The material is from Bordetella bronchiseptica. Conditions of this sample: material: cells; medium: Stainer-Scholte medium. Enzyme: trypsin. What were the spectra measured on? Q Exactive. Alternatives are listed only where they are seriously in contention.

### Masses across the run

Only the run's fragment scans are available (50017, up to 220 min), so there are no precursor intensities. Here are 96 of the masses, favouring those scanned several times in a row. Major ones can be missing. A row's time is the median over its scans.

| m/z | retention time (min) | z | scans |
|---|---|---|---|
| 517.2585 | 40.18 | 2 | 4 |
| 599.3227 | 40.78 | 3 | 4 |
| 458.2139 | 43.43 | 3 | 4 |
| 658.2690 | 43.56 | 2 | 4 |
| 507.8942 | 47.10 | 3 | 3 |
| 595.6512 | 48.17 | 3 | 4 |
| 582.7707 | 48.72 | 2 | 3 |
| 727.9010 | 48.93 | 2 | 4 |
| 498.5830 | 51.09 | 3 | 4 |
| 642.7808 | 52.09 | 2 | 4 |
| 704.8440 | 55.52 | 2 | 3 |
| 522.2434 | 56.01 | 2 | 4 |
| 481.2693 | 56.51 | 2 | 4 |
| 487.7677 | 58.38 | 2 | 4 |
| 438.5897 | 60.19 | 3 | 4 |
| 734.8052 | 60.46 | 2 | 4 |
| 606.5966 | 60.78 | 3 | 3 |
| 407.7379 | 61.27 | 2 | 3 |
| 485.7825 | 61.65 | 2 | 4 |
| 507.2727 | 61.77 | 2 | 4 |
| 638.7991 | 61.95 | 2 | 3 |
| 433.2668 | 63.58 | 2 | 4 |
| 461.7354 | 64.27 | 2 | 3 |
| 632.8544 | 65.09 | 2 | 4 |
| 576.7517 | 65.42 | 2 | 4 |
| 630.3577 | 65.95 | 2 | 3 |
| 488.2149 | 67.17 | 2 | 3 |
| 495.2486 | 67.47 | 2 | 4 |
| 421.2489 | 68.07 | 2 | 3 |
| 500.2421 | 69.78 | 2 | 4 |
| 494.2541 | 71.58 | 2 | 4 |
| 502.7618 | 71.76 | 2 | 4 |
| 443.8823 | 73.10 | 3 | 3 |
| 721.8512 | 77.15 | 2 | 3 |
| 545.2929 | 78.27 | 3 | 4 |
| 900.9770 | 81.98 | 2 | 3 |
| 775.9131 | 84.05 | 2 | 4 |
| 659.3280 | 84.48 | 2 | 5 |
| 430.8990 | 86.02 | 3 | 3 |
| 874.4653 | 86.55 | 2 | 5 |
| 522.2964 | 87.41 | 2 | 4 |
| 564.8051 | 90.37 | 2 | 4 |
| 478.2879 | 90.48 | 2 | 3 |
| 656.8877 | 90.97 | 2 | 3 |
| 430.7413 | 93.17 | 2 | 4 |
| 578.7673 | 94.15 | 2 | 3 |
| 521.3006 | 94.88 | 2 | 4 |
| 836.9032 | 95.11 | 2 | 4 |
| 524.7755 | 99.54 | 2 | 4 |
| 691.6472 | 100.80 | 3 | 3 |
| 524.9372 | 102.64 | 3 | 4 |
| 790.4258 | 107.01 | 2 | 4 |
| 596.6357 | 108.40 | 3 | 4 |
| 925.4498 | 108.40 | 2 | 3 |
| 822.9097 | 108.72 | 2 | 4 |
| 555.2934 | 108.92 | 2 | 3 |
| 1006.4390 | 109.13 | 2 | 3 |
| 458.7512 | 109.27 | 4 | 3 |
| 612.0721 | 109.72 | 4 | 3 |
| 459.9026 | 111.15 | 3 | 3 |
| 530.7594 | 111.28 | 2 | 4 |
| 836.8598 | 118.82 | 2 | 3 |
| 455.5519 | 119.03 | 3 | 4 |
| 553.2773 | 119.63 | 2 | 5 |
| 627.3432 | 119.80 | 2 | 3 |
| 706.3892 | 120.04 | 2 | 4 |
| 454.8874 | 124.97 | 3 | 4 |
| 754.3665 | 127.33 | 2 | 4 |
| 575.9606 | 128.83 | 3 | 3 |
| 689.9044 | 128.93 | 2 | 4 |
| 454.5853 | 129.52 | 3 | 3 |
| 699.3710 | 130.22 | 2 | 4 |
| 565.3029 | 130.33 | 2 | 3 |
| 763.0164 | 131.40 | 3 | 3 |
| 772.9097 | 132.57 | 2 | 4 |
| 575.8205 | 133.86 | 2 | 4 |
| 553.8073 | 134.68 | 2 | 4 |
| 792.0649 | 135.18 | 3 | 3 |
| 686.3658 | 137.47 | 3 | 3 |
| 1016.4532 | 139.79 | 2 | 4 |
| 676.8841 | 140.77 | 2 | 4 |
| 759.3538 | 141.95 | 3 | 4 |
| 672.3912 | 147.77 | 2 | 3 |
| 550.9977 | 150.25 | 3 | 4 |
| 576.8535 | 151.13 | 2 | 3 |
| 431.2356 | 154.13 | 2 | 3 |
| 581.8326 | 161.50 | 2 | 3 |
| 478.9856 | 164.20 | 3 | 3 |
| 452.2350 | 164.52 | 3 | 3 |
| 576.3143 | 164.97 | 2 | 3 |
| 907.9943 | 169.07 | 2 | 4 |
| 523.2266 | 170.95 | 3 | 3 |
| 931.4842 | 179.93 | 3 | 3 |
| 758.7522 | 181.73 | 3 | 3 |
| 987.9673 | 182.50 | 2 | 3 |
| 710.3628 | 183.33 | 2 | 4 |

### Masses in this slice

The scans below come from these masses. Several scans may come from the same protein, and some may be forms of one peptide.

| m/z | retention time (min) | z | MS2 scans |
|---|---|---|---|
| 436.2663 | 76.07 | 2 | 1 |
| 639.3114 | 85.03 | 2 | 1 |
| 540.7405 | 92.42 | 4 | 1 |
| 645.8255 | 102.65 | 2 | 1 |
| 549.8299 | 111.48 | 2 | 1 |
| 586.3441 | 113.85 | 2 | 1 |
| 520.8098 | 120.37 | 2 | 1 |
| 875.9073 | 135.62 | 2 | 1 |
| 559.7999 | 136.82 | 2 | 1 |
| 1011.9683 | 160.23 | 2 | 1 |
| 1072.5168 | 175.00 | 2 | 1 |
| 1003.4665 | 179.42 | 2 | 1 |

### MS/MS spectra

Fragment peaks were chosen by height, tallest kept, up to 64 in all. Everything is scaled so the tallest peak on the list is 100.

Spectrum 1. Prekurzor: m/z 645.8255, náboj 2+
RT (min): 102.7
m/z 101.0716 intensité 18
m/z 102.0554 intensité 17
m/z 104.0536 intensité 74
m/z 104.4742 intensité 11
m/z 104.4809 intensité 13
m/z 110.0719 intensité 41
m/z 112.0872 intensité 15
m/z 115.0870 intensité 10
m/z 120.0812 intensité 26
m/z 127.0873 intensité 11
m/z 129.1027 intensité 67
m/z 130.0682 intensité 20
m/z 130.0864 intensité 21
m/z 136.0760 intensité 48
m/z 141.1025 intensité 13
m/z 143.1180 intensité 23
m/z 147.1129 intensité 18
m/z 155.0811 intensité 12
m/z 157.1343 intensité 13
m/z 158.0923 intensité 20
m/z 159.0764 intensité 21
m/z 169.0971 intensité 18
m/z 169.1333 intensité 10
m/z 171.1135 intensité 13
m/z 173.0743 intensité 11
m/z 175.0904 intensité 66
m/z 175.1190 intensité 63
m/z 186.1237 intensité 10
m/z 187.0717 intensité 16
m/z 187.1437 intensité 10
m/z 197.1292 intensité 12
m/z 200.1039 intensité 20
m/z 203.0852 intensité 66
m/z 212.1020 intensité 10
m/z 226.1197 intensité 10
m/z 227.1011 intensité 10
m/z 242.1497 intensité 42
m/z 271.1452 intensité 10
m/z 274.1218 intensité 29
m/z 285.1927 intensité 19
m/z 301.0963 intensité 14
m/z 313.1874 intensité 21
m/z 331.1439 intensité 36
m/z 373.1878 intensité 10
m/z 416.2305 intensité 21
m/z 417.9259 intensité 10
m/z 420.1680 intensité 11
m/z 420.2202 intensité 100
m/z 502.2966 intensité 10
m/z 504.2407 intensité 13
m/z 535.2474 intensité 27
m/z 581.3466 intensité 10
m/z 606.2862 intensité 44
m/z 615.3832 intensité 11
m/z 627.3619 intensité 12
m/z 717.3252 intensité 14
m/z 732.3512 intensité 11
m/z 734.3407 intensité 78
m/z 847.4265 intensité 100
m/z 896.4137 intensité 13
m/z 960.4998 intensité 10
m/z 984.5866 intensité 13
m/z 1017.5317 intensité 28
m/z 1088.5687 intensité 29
Candidate: MAAGILQADGSTR
Reliability: 99%
Other candidates: nothing close
Source protein: KR domain protein (L490_2784, A0ABR4RKX7)
Fragment matches:
101.0716,imm Q
104.0536,imm M
112.0872,imm R-NH3
143.1180,internal GI-CO
158.0923,y1-NH3+
159.0764,internal AD-CO
171.1135,internal GI
175.0904,a2+
175.1190,y1+
187.0717,internal AD
200.1039,internal QA
203.0852,b2+
242.1497,internal LQ
274.1218,b3+
313.1874,internal LQA
331.1439,b4+
420.2202,y4+
535.2474,y5+
606.2862,y6+
734.3407,y7+
847.4265,y8+
1017.5317,y10+
1088.5687,y11+

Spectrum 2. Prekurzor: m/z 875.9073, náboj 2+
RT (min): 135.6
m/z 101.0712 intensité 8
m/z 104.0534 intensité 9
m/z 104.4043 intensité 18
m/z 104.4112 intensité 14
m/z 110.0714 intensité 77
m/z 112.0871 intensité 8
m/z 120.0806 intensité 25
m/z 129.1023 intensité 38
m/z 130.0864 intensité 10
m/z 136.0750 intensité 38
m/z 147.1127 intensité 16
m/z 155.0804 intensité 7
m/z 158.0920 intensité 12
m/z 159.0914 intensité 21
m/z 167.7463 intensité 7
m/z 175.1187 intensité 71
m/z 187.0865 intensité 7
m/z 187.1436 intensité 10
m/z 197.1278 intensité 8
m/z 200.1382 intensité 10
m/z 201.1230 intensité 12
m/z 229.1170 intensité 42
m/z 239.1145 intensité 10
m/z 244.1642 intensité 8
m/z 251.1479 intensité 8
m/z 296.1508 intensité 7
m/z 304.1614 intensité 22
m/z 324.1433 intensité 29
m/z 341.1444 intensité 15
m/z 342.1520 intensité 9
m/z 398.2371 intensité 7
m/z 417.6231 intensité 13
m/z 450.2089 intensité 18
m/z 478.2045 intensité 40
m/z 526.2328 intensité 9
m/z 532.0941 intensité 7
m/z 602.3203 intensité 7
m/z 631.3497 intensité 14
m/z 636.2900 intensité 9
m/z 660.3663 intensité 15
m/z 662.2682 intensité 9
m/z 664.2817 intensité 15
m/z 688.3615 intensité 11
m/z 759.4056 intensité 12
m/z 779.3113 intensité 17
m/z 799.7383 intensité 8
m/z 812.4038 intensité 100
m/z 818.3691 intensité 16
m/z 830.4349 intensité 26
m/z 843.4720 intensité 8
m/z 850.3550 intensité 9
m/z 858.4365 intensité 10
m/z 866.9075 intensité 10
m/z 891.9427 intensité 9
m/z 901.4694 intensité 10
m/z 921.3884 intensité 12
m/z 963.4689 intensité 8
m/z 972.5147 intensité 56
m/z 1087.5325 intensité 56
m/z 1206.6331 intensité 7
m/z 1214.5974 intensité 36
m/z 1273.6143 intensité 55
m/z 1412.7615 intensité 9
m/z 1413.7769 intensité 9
Candidate: PGGEHWDAAAAALAEER
Reliability: 99%
Other candidates: nothing close
Source protein: Carboxymethylenebutenolidase (L490_2525, A0ABR4RD68)
Fragment matches:
110.0714,imm H
112.0871,imm R-NH3
155.0804,b2+
158.0920,y1-NH3+
159.0914,imm W
175.1187,y1+
296.1508,internal HW-CO
304.1614,y2+
324.1433,internal HW
341.1444,b4+
450.2089,a5+
478.2045,b5+
636.2900,a6+
664.2817,b6+
688.3615,y6+
759.4056,y7+
779.3113,b7+
818.3691,y16-H2O++
830.4349,y8+
850.3550,b8+
866.9075,precursor-H2O++
901.4694,y9+
921.3884,b9+
972.5147,y10+
1087.5325,y11+
1273.6143,y12+

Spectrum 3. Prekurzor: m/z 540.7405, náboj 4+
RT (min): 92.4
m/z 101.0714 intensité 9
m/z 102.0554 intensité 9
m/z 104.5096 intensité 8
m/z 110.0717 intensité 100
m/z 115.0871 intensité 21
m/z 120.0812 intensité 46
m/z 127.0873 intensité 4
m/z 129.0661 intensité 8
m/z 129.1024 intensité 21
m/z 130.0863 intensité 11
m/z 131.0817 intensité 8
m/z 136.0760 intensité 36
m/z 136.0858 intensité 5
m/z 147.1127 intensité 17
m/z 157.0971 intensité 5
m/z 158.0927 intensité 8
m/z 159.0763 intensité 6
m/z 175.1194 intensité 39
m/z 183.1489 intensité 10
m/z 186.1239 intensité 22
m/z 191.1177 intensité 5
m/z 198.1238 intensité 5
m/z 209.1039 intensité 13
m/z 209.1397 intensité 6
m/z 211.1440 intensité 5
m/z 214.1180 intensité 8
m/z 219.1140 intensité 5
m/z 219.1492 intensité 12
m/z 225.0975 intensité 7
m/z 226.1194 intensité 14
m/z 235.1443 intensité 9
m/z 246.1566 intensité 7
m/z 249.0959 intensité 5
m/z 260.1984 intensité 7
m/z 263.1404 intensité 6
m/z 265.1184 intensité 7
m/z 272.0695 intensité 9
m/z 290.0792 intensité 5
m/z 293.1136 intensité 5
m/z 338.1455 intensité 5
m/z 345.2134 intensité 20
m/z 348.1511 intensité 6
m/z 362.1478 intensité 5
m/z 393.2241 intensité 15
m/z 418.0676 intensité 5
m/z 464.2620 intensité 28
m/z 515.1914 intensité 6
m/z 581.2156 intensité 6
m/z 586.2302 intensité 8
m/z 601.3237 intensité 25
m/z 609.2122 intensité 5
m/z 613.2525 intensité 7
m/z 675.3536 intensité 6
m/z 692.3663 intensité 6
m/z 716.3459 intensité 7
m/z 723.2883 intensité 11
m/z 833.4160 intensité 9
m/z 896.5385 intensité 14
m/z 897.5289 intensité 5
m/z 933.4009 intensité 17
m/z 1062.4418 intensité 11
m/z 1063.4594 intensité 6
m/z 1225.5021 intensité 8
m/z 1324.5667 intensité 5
Candidate: LPQC[Carbamidomethyl]EAHVYEGC[Carbamidomethyl]DHAFAR
Reliability: 99%
Other candidates: nothing close
Source protein: Carboxymethylenebutenolidase (L490_2525, A0ABR4RD68)
Fragment matches:
101.0714,imm Q
102.0554,imm E
110.0717,imm H
120.0812,imm F
136.0760,imm Y
158.0927,y1-NH3+
175.1194,y1+
183.1489,a2+
191.1177,internal AF-CO
198.1238,internal PQ-CO
209.1039,internal AH
211.1440,b2+
219.1140,internal AF
226.1194,internal PQ
235.1443,internal VY-CO
246.1566,y2+
263.1404,internal VY
265.1184,internal YE-CO
272.0695,internal C[Carbamidomethyl]E-H2O
290.0792,internal C[Carbamidomethyl]E
293.1136,internal YE
338.1455,internal EAH
393.2241,y3+
464.2620,y4+
515.1914,internal PQC[Carbamidomethyl]E
586.2302,internal PQC[Carbamidomethyl]EA
601.3237,y5+
613.2525,y10++
716.3459,y6+
723.2883,internal PQC[Carbamidomethyl]EAH
933.4009,y8+
1062.4418,y9+
1225.5021,y10+
1324.5667,y11+

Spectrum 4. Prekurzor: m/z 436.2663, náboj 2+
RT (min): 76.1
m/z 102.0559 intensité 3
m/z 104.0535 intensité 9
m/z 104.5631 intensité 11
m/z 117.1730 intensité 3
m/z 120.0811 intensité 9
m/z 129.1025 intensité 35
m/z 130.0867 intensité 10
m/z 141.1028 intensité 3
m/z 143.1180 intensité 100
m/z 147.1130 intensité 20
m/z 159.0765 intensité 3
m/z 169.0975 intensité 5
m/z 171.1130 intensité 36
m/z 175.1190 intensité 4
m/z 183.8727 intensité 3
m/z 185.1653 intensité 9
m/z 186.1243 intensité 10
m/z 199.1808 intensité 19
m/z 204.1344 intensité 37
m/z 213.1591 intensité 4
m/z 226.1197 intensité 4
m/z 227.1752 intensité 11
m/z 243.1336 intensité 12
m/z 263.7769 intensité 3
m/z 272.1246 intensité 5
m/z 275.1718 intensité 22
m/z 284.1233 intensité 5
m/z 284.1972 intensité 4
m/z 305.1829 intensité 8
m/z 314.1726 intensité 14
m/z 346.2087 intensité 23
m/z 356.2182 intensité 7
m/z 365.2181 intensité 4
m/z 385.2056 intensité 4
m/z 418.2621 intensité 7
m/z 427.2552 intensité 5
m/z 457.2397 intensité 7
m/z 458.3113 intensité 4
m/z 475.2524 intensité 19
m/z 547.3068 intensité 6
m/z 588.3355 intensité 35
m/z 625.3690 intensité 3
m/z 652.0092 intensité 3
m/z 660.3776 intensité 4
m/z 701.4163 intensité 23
Candidate: AVILEAAGK
Reliability: 99%
Other candidates: nothing close
Source protein: Carboxymethylenebutenolidase (L490_2525, A0ABR4RD68)
Fragment matches:
102.0559,imm E
129.1025,y1-H2O+
130.0867,y1-NH3+
143.1180,a2+
147.1130,y1+
171.1130,b2+
185.1653,internal VI-CO
186.1243,y2-H2O+
199.1808,internal IL-CO
204.1344,y2+
213.1591,internal VI
227.1752,internal IL
243.1336,internal LE
272.1246,internal EAA
275.1718,y3+
284.1972,b3+
314.1726,internal LEA
346.2087,y4+
356.2182,internal ILE
385.2056,internal LEAA
427.2552,internal ILEA
457.2397,y5-H2O+
475.2524,y5+
588.3355,y6+
701.4163,y7+

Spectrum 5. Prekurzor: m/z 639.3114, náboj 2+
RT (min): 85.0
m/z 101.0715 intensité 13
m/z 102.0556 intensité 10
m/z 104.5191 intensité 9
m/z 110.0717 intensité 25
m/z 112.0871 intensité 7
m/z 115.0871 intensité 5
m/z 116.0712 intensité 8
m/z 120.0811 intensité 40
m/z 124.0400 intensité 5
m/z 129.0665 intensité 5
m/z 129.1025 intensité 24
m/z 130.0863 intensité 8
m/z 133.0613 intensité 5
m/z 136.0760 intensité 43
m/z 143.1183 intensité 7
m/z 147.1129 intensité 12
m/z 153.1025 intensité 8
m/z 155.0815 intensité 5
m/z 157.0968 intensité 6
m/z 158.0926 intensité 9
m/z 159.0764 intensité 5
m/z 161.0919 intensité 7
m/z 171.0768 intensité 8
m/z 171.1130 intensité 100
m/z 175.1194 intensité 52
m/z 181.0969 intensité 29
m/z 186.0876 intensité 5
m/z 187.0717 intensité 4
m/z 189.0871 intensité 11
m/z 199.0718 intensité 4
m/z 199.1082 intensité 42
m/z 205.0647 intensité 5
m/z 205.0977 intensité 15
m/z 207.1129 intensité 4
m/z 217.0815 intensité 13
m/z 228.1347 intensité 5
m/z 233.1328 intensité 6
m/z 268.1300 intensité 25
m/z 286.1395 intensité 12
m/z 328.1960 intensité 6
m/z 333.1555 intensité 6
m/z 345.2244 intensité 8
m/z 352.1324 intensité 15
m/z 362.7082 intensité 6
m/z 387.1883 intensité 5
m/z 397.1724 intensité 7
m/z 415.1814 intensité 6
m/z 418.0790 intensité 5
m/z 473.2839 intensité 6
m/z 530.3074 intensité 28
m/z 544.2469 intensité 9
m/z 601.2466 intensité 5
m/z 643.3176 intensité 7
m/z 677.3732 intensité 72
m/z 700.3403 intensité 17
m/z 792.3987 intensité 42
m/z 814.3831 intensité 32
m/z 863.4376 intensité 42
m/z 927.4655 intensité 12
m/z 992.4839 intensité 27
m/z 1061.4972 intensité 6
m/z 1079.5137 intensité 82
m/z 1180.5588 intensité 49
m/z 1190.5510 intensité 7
Candidate: PTSEADFGQAVR
Reliability: 99%
Other candidates: nothing close
Source protein: Carboxymethylenebutenolidase (L490_2525, A0ABR4RD68)
Fragment matches:
101.0715,imm Q
102.0556,imm E
112.0871,imm R-NH3
120.0811,imm F
158.0926,y1-NH3+
159.0764,internal AD-CO
161.0919,internal TS-CO
171.0768,internal TS-H2O
171.1130,a2+
175.1194,y1+
181.0969,b2-H2O+
186.0876,internal GQ
187.0717,internal AD
189.0871,internal TS
199.0718,internal SE-H2O
199.1082,b2+
205.0977,internal FG
217.0815,internal SE
268.1300,b3-H2O+
286.1395,b3+
328.1960,y3-NH3+
333.1555,internal FGQ
345.2244,y3+
387.1883,a4+
397.1724,b4-H2O+
415.1814,b4+
473.2839,y4+
530.3074,y5+
601.2466,b6+
677.3732,y6+
792.3987,y7+
863.4376,y8+
992.4839,y9+
1061.4972,y10-H2O+
1079.5137,y10+
1180.5588,y11+

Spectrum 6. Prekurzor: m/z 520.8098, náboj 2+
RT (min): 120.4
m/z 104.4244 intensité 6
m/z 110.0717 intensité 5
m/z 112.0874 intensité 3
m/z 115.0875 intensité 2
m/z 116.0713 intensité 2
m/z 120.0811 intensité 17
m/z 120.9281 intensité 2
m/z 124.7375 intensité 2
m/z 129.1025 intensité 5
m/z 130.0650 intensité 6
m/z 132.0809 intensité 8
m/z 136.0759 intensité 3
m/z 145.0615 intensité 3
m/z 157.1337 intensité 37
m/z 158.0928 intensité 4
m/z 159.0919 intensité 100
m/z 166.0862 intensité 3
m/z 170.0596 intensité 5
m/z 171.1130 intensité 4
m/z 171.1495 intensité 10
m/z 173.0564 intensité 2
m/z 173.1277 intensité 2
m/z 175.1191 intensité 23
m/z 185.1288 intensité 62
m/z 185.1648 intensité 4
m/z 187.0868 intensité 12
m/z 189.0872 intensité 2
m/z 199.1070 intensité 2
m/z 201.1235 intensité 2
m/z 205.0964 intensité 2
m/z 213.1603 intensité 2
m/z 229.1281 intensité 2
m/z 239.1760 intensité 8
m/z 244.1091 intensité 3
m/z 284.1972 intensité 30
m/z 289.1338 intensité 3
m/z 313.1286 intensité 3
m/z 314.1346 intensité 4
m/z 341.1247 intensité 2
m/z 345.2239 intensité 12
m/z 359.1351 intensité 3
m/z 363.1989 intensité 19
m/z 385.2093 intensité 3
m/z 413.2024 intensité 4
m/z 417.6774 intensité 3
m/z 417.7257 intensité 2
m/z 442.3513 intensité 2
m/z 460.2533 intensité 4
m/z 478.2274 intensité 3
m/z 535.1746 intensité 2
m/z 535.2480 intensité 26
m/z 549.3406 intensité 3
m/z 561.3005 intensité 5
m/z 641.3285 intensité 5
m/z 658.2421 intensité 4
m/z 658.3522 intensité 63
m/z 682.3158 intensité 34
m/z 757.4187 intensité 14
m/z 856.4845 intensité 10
Candidate: ALVVPTDVAR
Reliability: 99%
Other candidates: nothing close
Source protein: KR domain protein (L490_2784, A0ABR4RKX7)
Fragment matches:
112.0874,imm R-NH3
157.1337,a2+
158.0928,y1-NH3+
171.1130,internal VA
175.1191,y1+
185.1288,b2+
185.1648,internal LV-CO
199.1070,internal PT
213.1603,internal LV
229.1281,y2-NH3+
284.1972,b3+
314.1346,internal PTD
345.2239,y3+
413.2024,internal VPTD
460.2533,y4+
561.3005,y5+
641.3285,y6-NH3+
658.3522,y6+
757.4187,y7+
856.4845,y8+
Probable second peptide in the scan: DGWFGDTSR [z=2] - b2+ 173.0564, b3+ 359.1351, y3+ 363.1989, y4+ 478.2274, y5+ 535.2480, y6+ 682.3158

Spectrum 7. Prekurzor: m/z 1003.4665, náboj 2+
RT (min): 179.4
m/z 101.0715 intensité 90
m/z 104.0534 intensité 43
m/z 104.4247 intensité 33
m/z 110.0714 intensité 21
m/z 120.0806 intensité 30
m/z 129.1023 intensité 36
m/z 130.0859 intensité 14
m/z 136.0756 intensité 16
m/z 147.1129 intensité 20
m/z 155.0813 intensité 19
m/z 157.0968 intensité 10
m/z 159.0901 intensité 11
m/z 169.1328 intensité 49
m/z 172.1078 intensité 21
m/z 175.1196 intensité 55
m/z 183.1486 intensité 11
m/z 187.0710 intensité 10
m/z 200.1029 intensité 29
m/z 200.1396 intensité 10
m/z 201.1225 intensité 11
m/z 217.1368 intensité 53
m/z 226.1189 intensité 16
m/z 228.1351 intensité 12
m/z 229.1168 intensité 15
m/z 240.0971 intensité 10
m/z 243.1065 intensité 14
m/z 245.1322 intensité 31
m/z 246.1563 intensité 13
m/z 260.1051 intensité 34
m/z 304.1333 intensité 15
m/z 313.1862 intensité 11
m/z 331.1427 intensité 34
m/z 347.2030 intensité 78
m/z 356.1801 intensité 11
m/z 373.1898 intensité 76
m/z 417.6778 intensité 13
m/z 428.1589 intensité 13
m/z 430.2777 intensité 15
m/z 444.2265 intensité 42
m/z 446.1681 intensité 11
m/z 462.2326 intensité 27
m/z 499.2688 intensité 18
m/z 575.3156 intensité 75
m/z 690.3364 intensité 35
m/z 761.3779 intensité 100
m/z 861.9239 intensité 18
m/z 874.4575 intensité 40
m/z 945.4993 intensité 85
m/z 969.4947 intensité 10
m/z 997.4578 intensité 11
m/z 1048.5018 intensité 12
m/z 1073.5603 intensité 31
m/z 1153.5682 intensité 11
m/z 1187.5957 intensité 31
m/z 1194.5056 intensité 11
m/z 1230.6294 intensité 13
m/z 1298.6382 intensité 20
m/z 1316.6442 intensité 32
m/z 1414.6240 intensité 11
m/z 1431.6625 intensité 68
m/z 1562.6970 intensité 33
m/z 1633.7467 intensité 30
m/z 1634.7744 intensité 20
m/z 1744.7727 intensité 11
Candidate: LMQAMDENQAIADLDTAR
Reliability: 99%
Other candidates: nothing close
Source protein: Carboxymethylenebutenolidase (L490_2525, A0ABR4RD68)
Fragment matches:
101.0715,imm Q
104.0534,imm M
172.1078,internal QA-CO
175.1196,y1+
187.0710,internal AD
200.1029,internal QA
201.1225,internal DL-CO
217.1368,a2+
229.1168,internal DL
243.1065,internal NQ
245.1322,b2+
246.1563,y2+
260.1051,internal MQ
313.1862,internal QAI
331.1427,internal MQA
347.2030,y3+
373.1898,b3+
444.2265,b4+
446.1681,internal QAMD
462.2326,y4+
575.3156,y5+
690.3364,y6+
761.3779,y7+
874.4575,y8+
945.4993,y9+
1073.5603,y10+
1187.5957,y11+
1298.6382,y12-H2O+
1316.6442,y12+
1431.6625,y13+
1562.6970,y14+
1633.7467,y15+
1744.7727,y16-NH3+

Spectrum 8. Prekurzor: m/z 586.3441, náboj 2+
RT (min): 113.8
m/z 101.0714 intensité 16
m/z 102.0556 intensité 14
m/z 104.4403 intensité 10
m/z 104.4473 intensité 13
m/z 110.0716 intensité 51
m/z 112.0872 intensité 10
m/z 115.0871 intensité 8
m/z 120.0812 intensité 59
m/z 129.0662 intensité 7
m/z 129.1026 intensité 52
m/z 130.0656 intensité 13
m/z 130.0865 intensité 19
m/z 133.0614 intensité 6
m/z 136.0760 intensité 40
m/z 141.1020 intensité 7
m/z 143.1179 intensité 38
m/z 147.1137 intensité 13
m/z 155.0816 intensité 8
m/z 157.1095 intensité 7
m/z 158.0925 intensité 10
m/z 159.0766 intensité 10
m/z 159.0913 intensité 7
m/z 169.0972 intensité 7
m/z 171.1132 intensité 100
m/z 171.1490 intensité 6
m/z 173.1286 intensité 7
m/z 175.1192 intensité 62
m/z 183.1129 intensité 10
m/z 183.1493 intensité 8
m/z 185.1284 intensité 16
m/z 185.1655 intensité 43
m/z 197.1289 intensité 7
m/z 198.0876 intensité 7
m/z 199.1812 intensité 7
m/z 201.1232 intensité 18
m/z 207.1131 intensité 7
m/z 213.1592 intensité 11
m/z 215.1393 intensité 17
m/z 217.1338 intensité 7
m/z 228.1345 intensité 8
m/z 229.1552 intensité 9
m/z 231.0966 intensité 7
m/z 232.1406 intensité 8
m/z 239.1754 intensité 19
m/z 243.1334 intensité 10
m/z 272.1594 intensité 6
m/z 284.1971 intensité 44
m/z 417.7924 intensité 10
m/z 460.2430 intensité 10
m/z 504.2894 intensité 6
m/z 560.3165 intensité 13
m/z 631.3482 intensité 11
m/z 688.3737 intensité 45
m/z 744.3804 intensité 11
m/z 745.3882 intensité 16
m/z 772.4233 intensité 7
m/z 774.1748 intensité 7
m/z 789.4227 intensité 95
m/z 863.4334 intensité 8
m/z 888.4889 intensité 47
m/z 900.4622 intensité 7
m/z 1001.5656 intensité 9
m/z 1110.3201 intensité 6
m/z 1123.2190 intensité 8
Candidate: VALVTGAGTGIGR
Reliability: 99%
Other candidates: nothing close
Source protein: KR domain protein (L490_2784, A0ABR4RKX7)
Fragment matches:
101.0714,internal GA-CO
112.0872,imm R-NH3
129.0662,internal GA
143.1179,a2+
157.1095,y1-H2O+
158.0925,y1-NH3+
159.0766,internal TG
171.1132,b2+
173.1286,internal VT-CO
175.1192,y1+
183.1129,internal VT-H2O
185.1284,internal AL
185.1655,internal LV-CO
201.1232,internal VT
213.1592,internal LV
228.1345,internal GIG
232.1406,y2+
272.1594,internal TGI
284.1971,b3+
560.3165,y6+
631.3482,y7+
688.3737,y8+
789.4227,y9+
888.4889,y10+
1001.5656,y11+

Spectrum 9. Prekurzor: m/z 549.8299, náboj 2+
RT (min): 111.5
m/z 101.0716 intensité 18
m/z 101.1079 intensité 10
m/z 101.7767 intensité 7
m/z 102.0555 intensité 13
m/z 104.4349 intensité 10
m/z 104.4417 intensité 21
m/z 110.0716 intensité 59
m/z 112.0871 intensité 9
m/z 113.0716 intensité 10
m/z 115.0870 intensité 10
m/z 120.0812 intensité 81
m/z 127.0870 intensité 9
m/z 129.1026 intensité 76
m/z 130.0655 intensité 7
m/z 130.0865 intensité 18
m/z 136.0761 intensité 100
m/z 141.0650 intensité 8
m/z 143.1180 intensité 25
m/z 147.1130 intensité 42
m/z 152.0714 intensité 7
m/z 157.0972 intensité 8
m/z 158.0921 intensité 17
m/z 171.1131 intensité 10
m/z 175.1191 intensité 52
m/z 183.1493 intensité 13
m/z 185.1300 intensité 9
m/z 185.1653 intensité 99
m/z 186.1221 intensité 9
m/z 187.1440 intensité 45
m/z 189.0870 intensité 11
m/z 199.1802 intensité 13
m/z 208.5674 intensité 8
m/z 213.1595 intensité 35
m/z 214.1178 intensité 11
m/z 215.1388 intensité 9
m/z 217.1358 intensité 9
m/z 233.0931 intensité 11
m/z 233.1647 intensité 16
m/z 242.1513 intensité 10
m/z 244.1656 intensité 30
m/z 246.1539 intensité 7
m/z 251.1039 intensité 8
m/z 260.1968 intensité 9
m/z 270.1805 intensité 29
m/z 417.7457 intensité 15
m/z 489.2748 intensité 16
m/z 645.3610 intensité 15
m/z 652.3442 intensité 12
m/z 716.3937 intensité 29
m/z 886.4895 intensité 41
Candidate: IVGLAGVASSPK
Reliability: 99%
Other candidates: nothing close
Source protein: NMT1/THI5-like protein (L490_0903, A0ABR4RH47)
Fragment matches:
101.1079,imm K
129.1026,y1-H2O+
130.0865,y1-NH3+
147.1130,y1+
185.1653,a2+
213.1595,b2+
242.1513,internal GLA
244.1656,y2+
270.1805,b3+
645.3610,y7+
716.3937,y8+
886.4895,y10+

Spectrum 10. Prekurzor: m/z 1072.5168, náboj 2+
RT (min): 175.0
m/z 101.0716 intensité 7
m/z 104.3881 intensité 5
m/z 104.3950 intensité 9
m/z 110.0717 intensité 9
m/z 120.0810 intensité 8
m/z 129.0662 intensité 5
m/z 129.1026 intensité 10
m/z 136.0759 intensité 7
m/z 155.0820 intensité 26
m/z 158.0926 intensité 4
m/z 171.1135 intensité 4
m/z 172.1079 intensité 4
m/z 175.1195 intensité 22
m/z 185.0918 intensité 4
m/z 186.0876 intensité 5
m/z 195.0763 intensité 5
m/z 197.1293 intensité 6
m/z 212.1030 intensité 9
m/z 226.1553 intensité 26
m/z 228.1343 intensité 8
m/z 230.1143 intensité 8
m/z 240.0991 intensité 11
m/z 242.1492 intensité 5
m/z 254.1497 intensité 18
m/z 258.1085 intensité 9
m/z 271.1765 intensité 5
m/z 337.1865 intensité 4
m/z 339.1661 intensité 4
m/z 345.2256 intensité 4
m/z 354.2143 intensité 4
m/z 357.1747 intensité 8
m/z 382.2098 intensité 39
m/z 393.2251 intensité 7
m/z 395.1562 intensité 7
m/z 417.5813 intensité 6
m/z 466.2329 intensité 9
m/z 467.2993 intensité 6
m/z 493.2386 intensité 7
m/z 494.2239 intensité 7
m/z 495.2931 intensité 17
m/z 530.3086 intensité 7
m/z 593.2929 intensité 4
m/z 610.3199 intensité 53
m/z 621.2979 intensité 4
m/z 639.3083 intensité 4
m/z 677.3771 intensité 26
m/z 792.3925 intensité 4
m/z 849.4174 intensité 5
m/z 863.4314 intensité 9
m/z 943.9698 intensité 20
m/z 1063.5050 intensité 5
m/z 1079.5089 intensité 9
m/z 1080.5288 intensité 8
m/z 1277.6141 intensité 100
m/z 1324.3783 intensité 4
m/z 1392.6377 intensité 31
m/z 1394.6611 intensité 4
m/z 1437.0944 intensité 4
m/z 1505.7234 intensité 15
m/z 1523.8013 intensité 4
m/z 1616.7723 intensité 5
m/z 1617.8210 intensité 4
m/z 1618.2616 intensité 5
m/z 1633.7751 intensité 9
Compared with scan 5, the neutral mass is about 866.41 Da heavier. The peaks in common include scan 5's y1+, y3+, y5+, y6+, y7+, y8+ and y10+.
Candidate: QEPGVQLDPTSEADFGQAVR
Reliability: 99%
Other candidates: nothing close
Source protein: Carboxymethylenebutenolidase (L490_2525, A0ABR4RD68)
Fragment matches:
101.0716,a1+
120.0810,imm F
155.0820,internal PG
158.0926,y1-NH3+
171.1135,internal AV
175.1195,y1+
186.0876,internal GQ
228.1343,internal VQ
230.1143,a2+
240.0991,b2-H2O+
242.1492,internal QL
254.1497,internal PGV
258.1085,b2+
345.2256,y3+
357.1747,internal QLD
382.2098,internal PGVQ
395.1562,b4-NH3+
493.2386,b5-H2O+
494.2239,b5-NH3+
495.2931,internal PGVQL
530.3086,y5+
610.3199,internal PGVQLD
621.2979,b6-H2O+
639.3083,b6+
677.3771,y6+
792.3925,y7+
849.4174,b8-H2O+
863.4314,y8+
943.9698,y18++
1063.5050,precursor-H2O++
1079.5089,y10+
1277.6141,y12+
1392.6377,y13+
1505.7234,y14+
1616.7723,y15-NH3+
1633.7751,y15+

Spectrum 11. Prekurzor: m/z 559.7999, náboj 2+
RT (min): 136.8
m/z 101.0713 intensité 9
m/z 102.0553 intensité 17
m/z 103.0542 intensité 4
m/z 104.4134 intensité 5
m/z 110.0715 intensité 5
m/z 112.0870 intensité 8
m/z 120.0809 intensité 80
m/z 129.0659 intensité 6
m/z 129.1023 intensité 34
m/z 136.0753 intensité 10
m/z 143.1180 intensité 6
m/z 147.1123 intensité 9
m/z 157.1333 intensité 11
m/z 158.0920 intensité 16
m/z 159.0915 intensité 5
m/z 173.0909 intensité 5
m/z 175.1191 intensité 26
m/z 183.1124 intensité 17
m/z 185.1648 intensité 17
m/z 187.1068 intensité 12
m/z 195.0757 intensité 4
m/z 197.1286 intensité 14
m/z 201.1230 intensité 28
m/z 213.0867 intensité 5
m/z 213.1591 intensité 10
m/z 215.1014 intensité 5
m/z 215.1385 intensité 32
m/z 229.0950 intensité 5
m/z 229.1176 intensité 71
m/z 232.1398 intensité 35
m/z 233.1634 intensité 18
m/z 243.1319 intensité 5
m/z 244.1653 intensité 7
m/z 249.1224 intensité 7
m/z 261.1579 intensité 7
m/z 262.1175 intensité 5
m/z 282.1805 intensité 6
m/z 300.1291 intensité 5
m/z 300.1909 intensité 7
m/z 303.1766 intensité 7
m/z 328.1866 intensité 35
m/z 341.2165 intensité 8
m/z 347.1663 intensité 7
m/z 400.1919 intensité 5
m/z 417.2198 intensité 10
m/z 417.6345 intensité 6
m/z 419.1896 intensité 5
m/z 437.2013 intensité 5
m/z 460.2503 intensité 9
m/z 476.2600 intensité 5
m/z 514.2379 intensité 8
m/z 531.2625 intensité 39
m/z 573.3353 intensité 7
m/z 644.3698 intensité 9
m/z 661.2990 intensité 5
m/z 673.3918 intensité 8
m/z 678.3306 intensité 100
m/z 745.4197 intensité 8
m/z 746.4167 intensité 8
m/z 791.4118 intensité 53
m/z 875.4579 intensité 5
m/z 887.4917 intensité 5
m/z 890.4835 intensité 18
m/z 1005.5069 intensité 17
Candidate: LDVLFNNAGR
Reliability: 99%
Other candidates: nothing close
Source protein: KR domain protein (L490_2784, A0ABR4RKX7)
Fragment matches:
101.0713,internal AG-CO
112.0870,imm R-NH3
120.0809,imm F
129.0659,internal AG
158.0920,y1-NH3+
175.1191,y1+
185.1648,internal VL-CO
187.1068,internal DV-CO
201.1230,a2+
213.1591,internal VL
215.1014,internal DV
229.0950,internal NN
229.1176,b2+
232.1398,y2+
233.1634,internal LF-CO
261.1579,internal LF
262.1175,internal FN
300.1291,internal NNA
300.1909,a3+
303.1766,y3+
328.1866,b3+
400.1919,y4-NH3+
417.2198,y4+
514.2379,y5-NH3+
531.2625,y5+
661.2990,y6-NH3+
678.3306,y6+
791.4118,y7+
890.4835,y8+
1005.5069,y9+

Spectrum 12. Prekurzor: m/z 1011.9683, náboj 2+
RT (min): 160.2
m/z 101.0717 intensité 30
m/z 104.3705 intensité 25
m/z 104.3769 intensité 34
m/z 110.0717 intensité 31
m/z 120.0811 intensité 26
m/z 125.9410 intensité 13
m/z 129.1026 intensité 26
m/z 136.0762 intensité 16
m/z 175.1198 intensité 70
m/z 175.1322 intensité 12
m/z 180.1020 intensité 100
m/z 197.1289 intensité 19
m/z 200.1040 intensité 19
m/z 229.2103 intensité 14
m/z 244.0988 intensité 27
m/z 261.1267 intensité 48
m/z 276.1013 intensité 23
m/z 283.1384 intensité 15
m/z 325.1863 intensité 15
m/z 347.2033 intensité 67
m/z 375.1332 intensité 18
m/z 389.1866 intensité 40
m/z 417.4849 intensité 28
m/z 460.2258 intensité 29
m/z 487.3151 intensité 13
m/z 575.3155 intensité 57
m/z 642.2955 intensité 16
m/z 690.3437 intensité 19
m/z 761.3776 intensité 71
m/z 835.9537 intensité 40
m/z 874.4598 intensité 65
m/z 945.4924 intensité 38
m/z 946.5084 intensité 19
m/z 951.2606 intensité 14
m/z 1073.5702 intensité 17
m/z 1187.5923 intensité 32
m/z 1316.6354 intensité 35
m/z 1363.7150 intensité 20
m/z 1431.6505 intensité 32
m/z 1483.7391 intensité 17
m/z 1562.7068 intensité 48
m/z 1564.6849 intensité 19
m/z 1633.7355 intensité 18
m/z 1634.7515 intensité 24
Candidate: LM[Oxidation]QAMDENQAIADLDTAR at M+1
Reliability: 99%
Other candidates: nothing close
Source protein: Carboxymethylenebutenolidase (L490_2525, A0ABR4RD68)
Fragment matches:
101.0717,imm Q
175.1198,y1+
197.1289,b2-CH4SO+
200.1040,internal QA
261.1267,b2+
276.1013,internal M[Oxidation]Q
325.1863,b3-CH4SO+
347.2033,y3+
389.1866,b3+
460.2258,b4+
575.3155,y5+
690.3437,y6+
761.3776,y7+
874.4598,y8+
945.4924,y9+
1073.5702,y10+
1187.5923,y11+
1316.6354,y12+
1431.6505,y13+
1562.7068,y14+
1633.7355,y15+
1634.7515,y15+ 13C

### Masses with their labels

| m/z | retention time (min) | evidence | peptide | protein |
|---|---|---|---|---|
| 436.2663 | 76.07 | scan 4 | AVILEAAGK | Carboxymethylenebutenolidase (A0ABR4RD68) |
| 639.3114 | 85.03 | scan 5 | PTSEADFGQAVR | Carboxymethylenebutenolidase (A0ABR4RD68) |
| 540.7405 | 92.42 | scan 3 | LPQC[Carbamidomethyl]EAHVYEGC[Carbamidomethyl]DHAFAR | Carboxymethylenebutenolidase (A0ABR4RD68) |
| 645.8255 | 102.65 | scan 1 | MAAGILQADGSTR | KR domain protein (A0ABR4RKX7) |
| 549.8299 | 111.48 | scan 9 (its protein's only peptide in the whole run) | IVGLAGVASSPK | NMT1/THI5-like protein (A0ABR4RH47) (rests on one peptide) |
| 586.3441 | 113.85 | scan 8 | VALVTGAGTGIGR | KR domain protein (A0ABR4RKX7) |
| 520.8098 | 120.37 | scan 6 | ALVVPTDVAR | KR domain protein (A0ABR4RKX7) |
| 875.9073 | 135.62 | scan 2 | PGGEHWDAAAAALAEER | Carboxymethylenebutenolidase (A0ABR4RD68) |
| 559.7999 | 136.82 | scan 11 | LDVLFNNAGR | KR domain protein (A0ABR4RKX7) |
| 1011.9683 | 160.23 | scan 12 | LM[Oxidation]QAMDENQAIADLDTAR at M+1 | Carboxymethylenebutenolidase (A0ABR4RD68) |
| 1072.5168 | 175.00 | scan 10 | QEPGVQLDPTSEADFGQAVR | Carboxymethylenebutenolidase (A0ABR4RD68) |
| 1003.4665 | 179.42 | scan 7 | LMQAMDENQAIADLDTAR | Carboxymethylenebutenolidase (A0ABR4RD68) |

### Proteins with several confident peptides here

- Scans 1, 6, 8 and 11: 4 peptides of KR domain protein (L490_2784, A0ABR4RKX7). These scans cover residues 11-23, 60-69, 87-96 and 202-214 of its 256 residues.
- Scans 2, 3, 4, 5, 7, 10 and 12: 6 peptides of Carboxymethylenebutenolidase (L490_2525, A0ABR4RD68). These scans cover residues 65-102 and 176-219 of its 229 residues.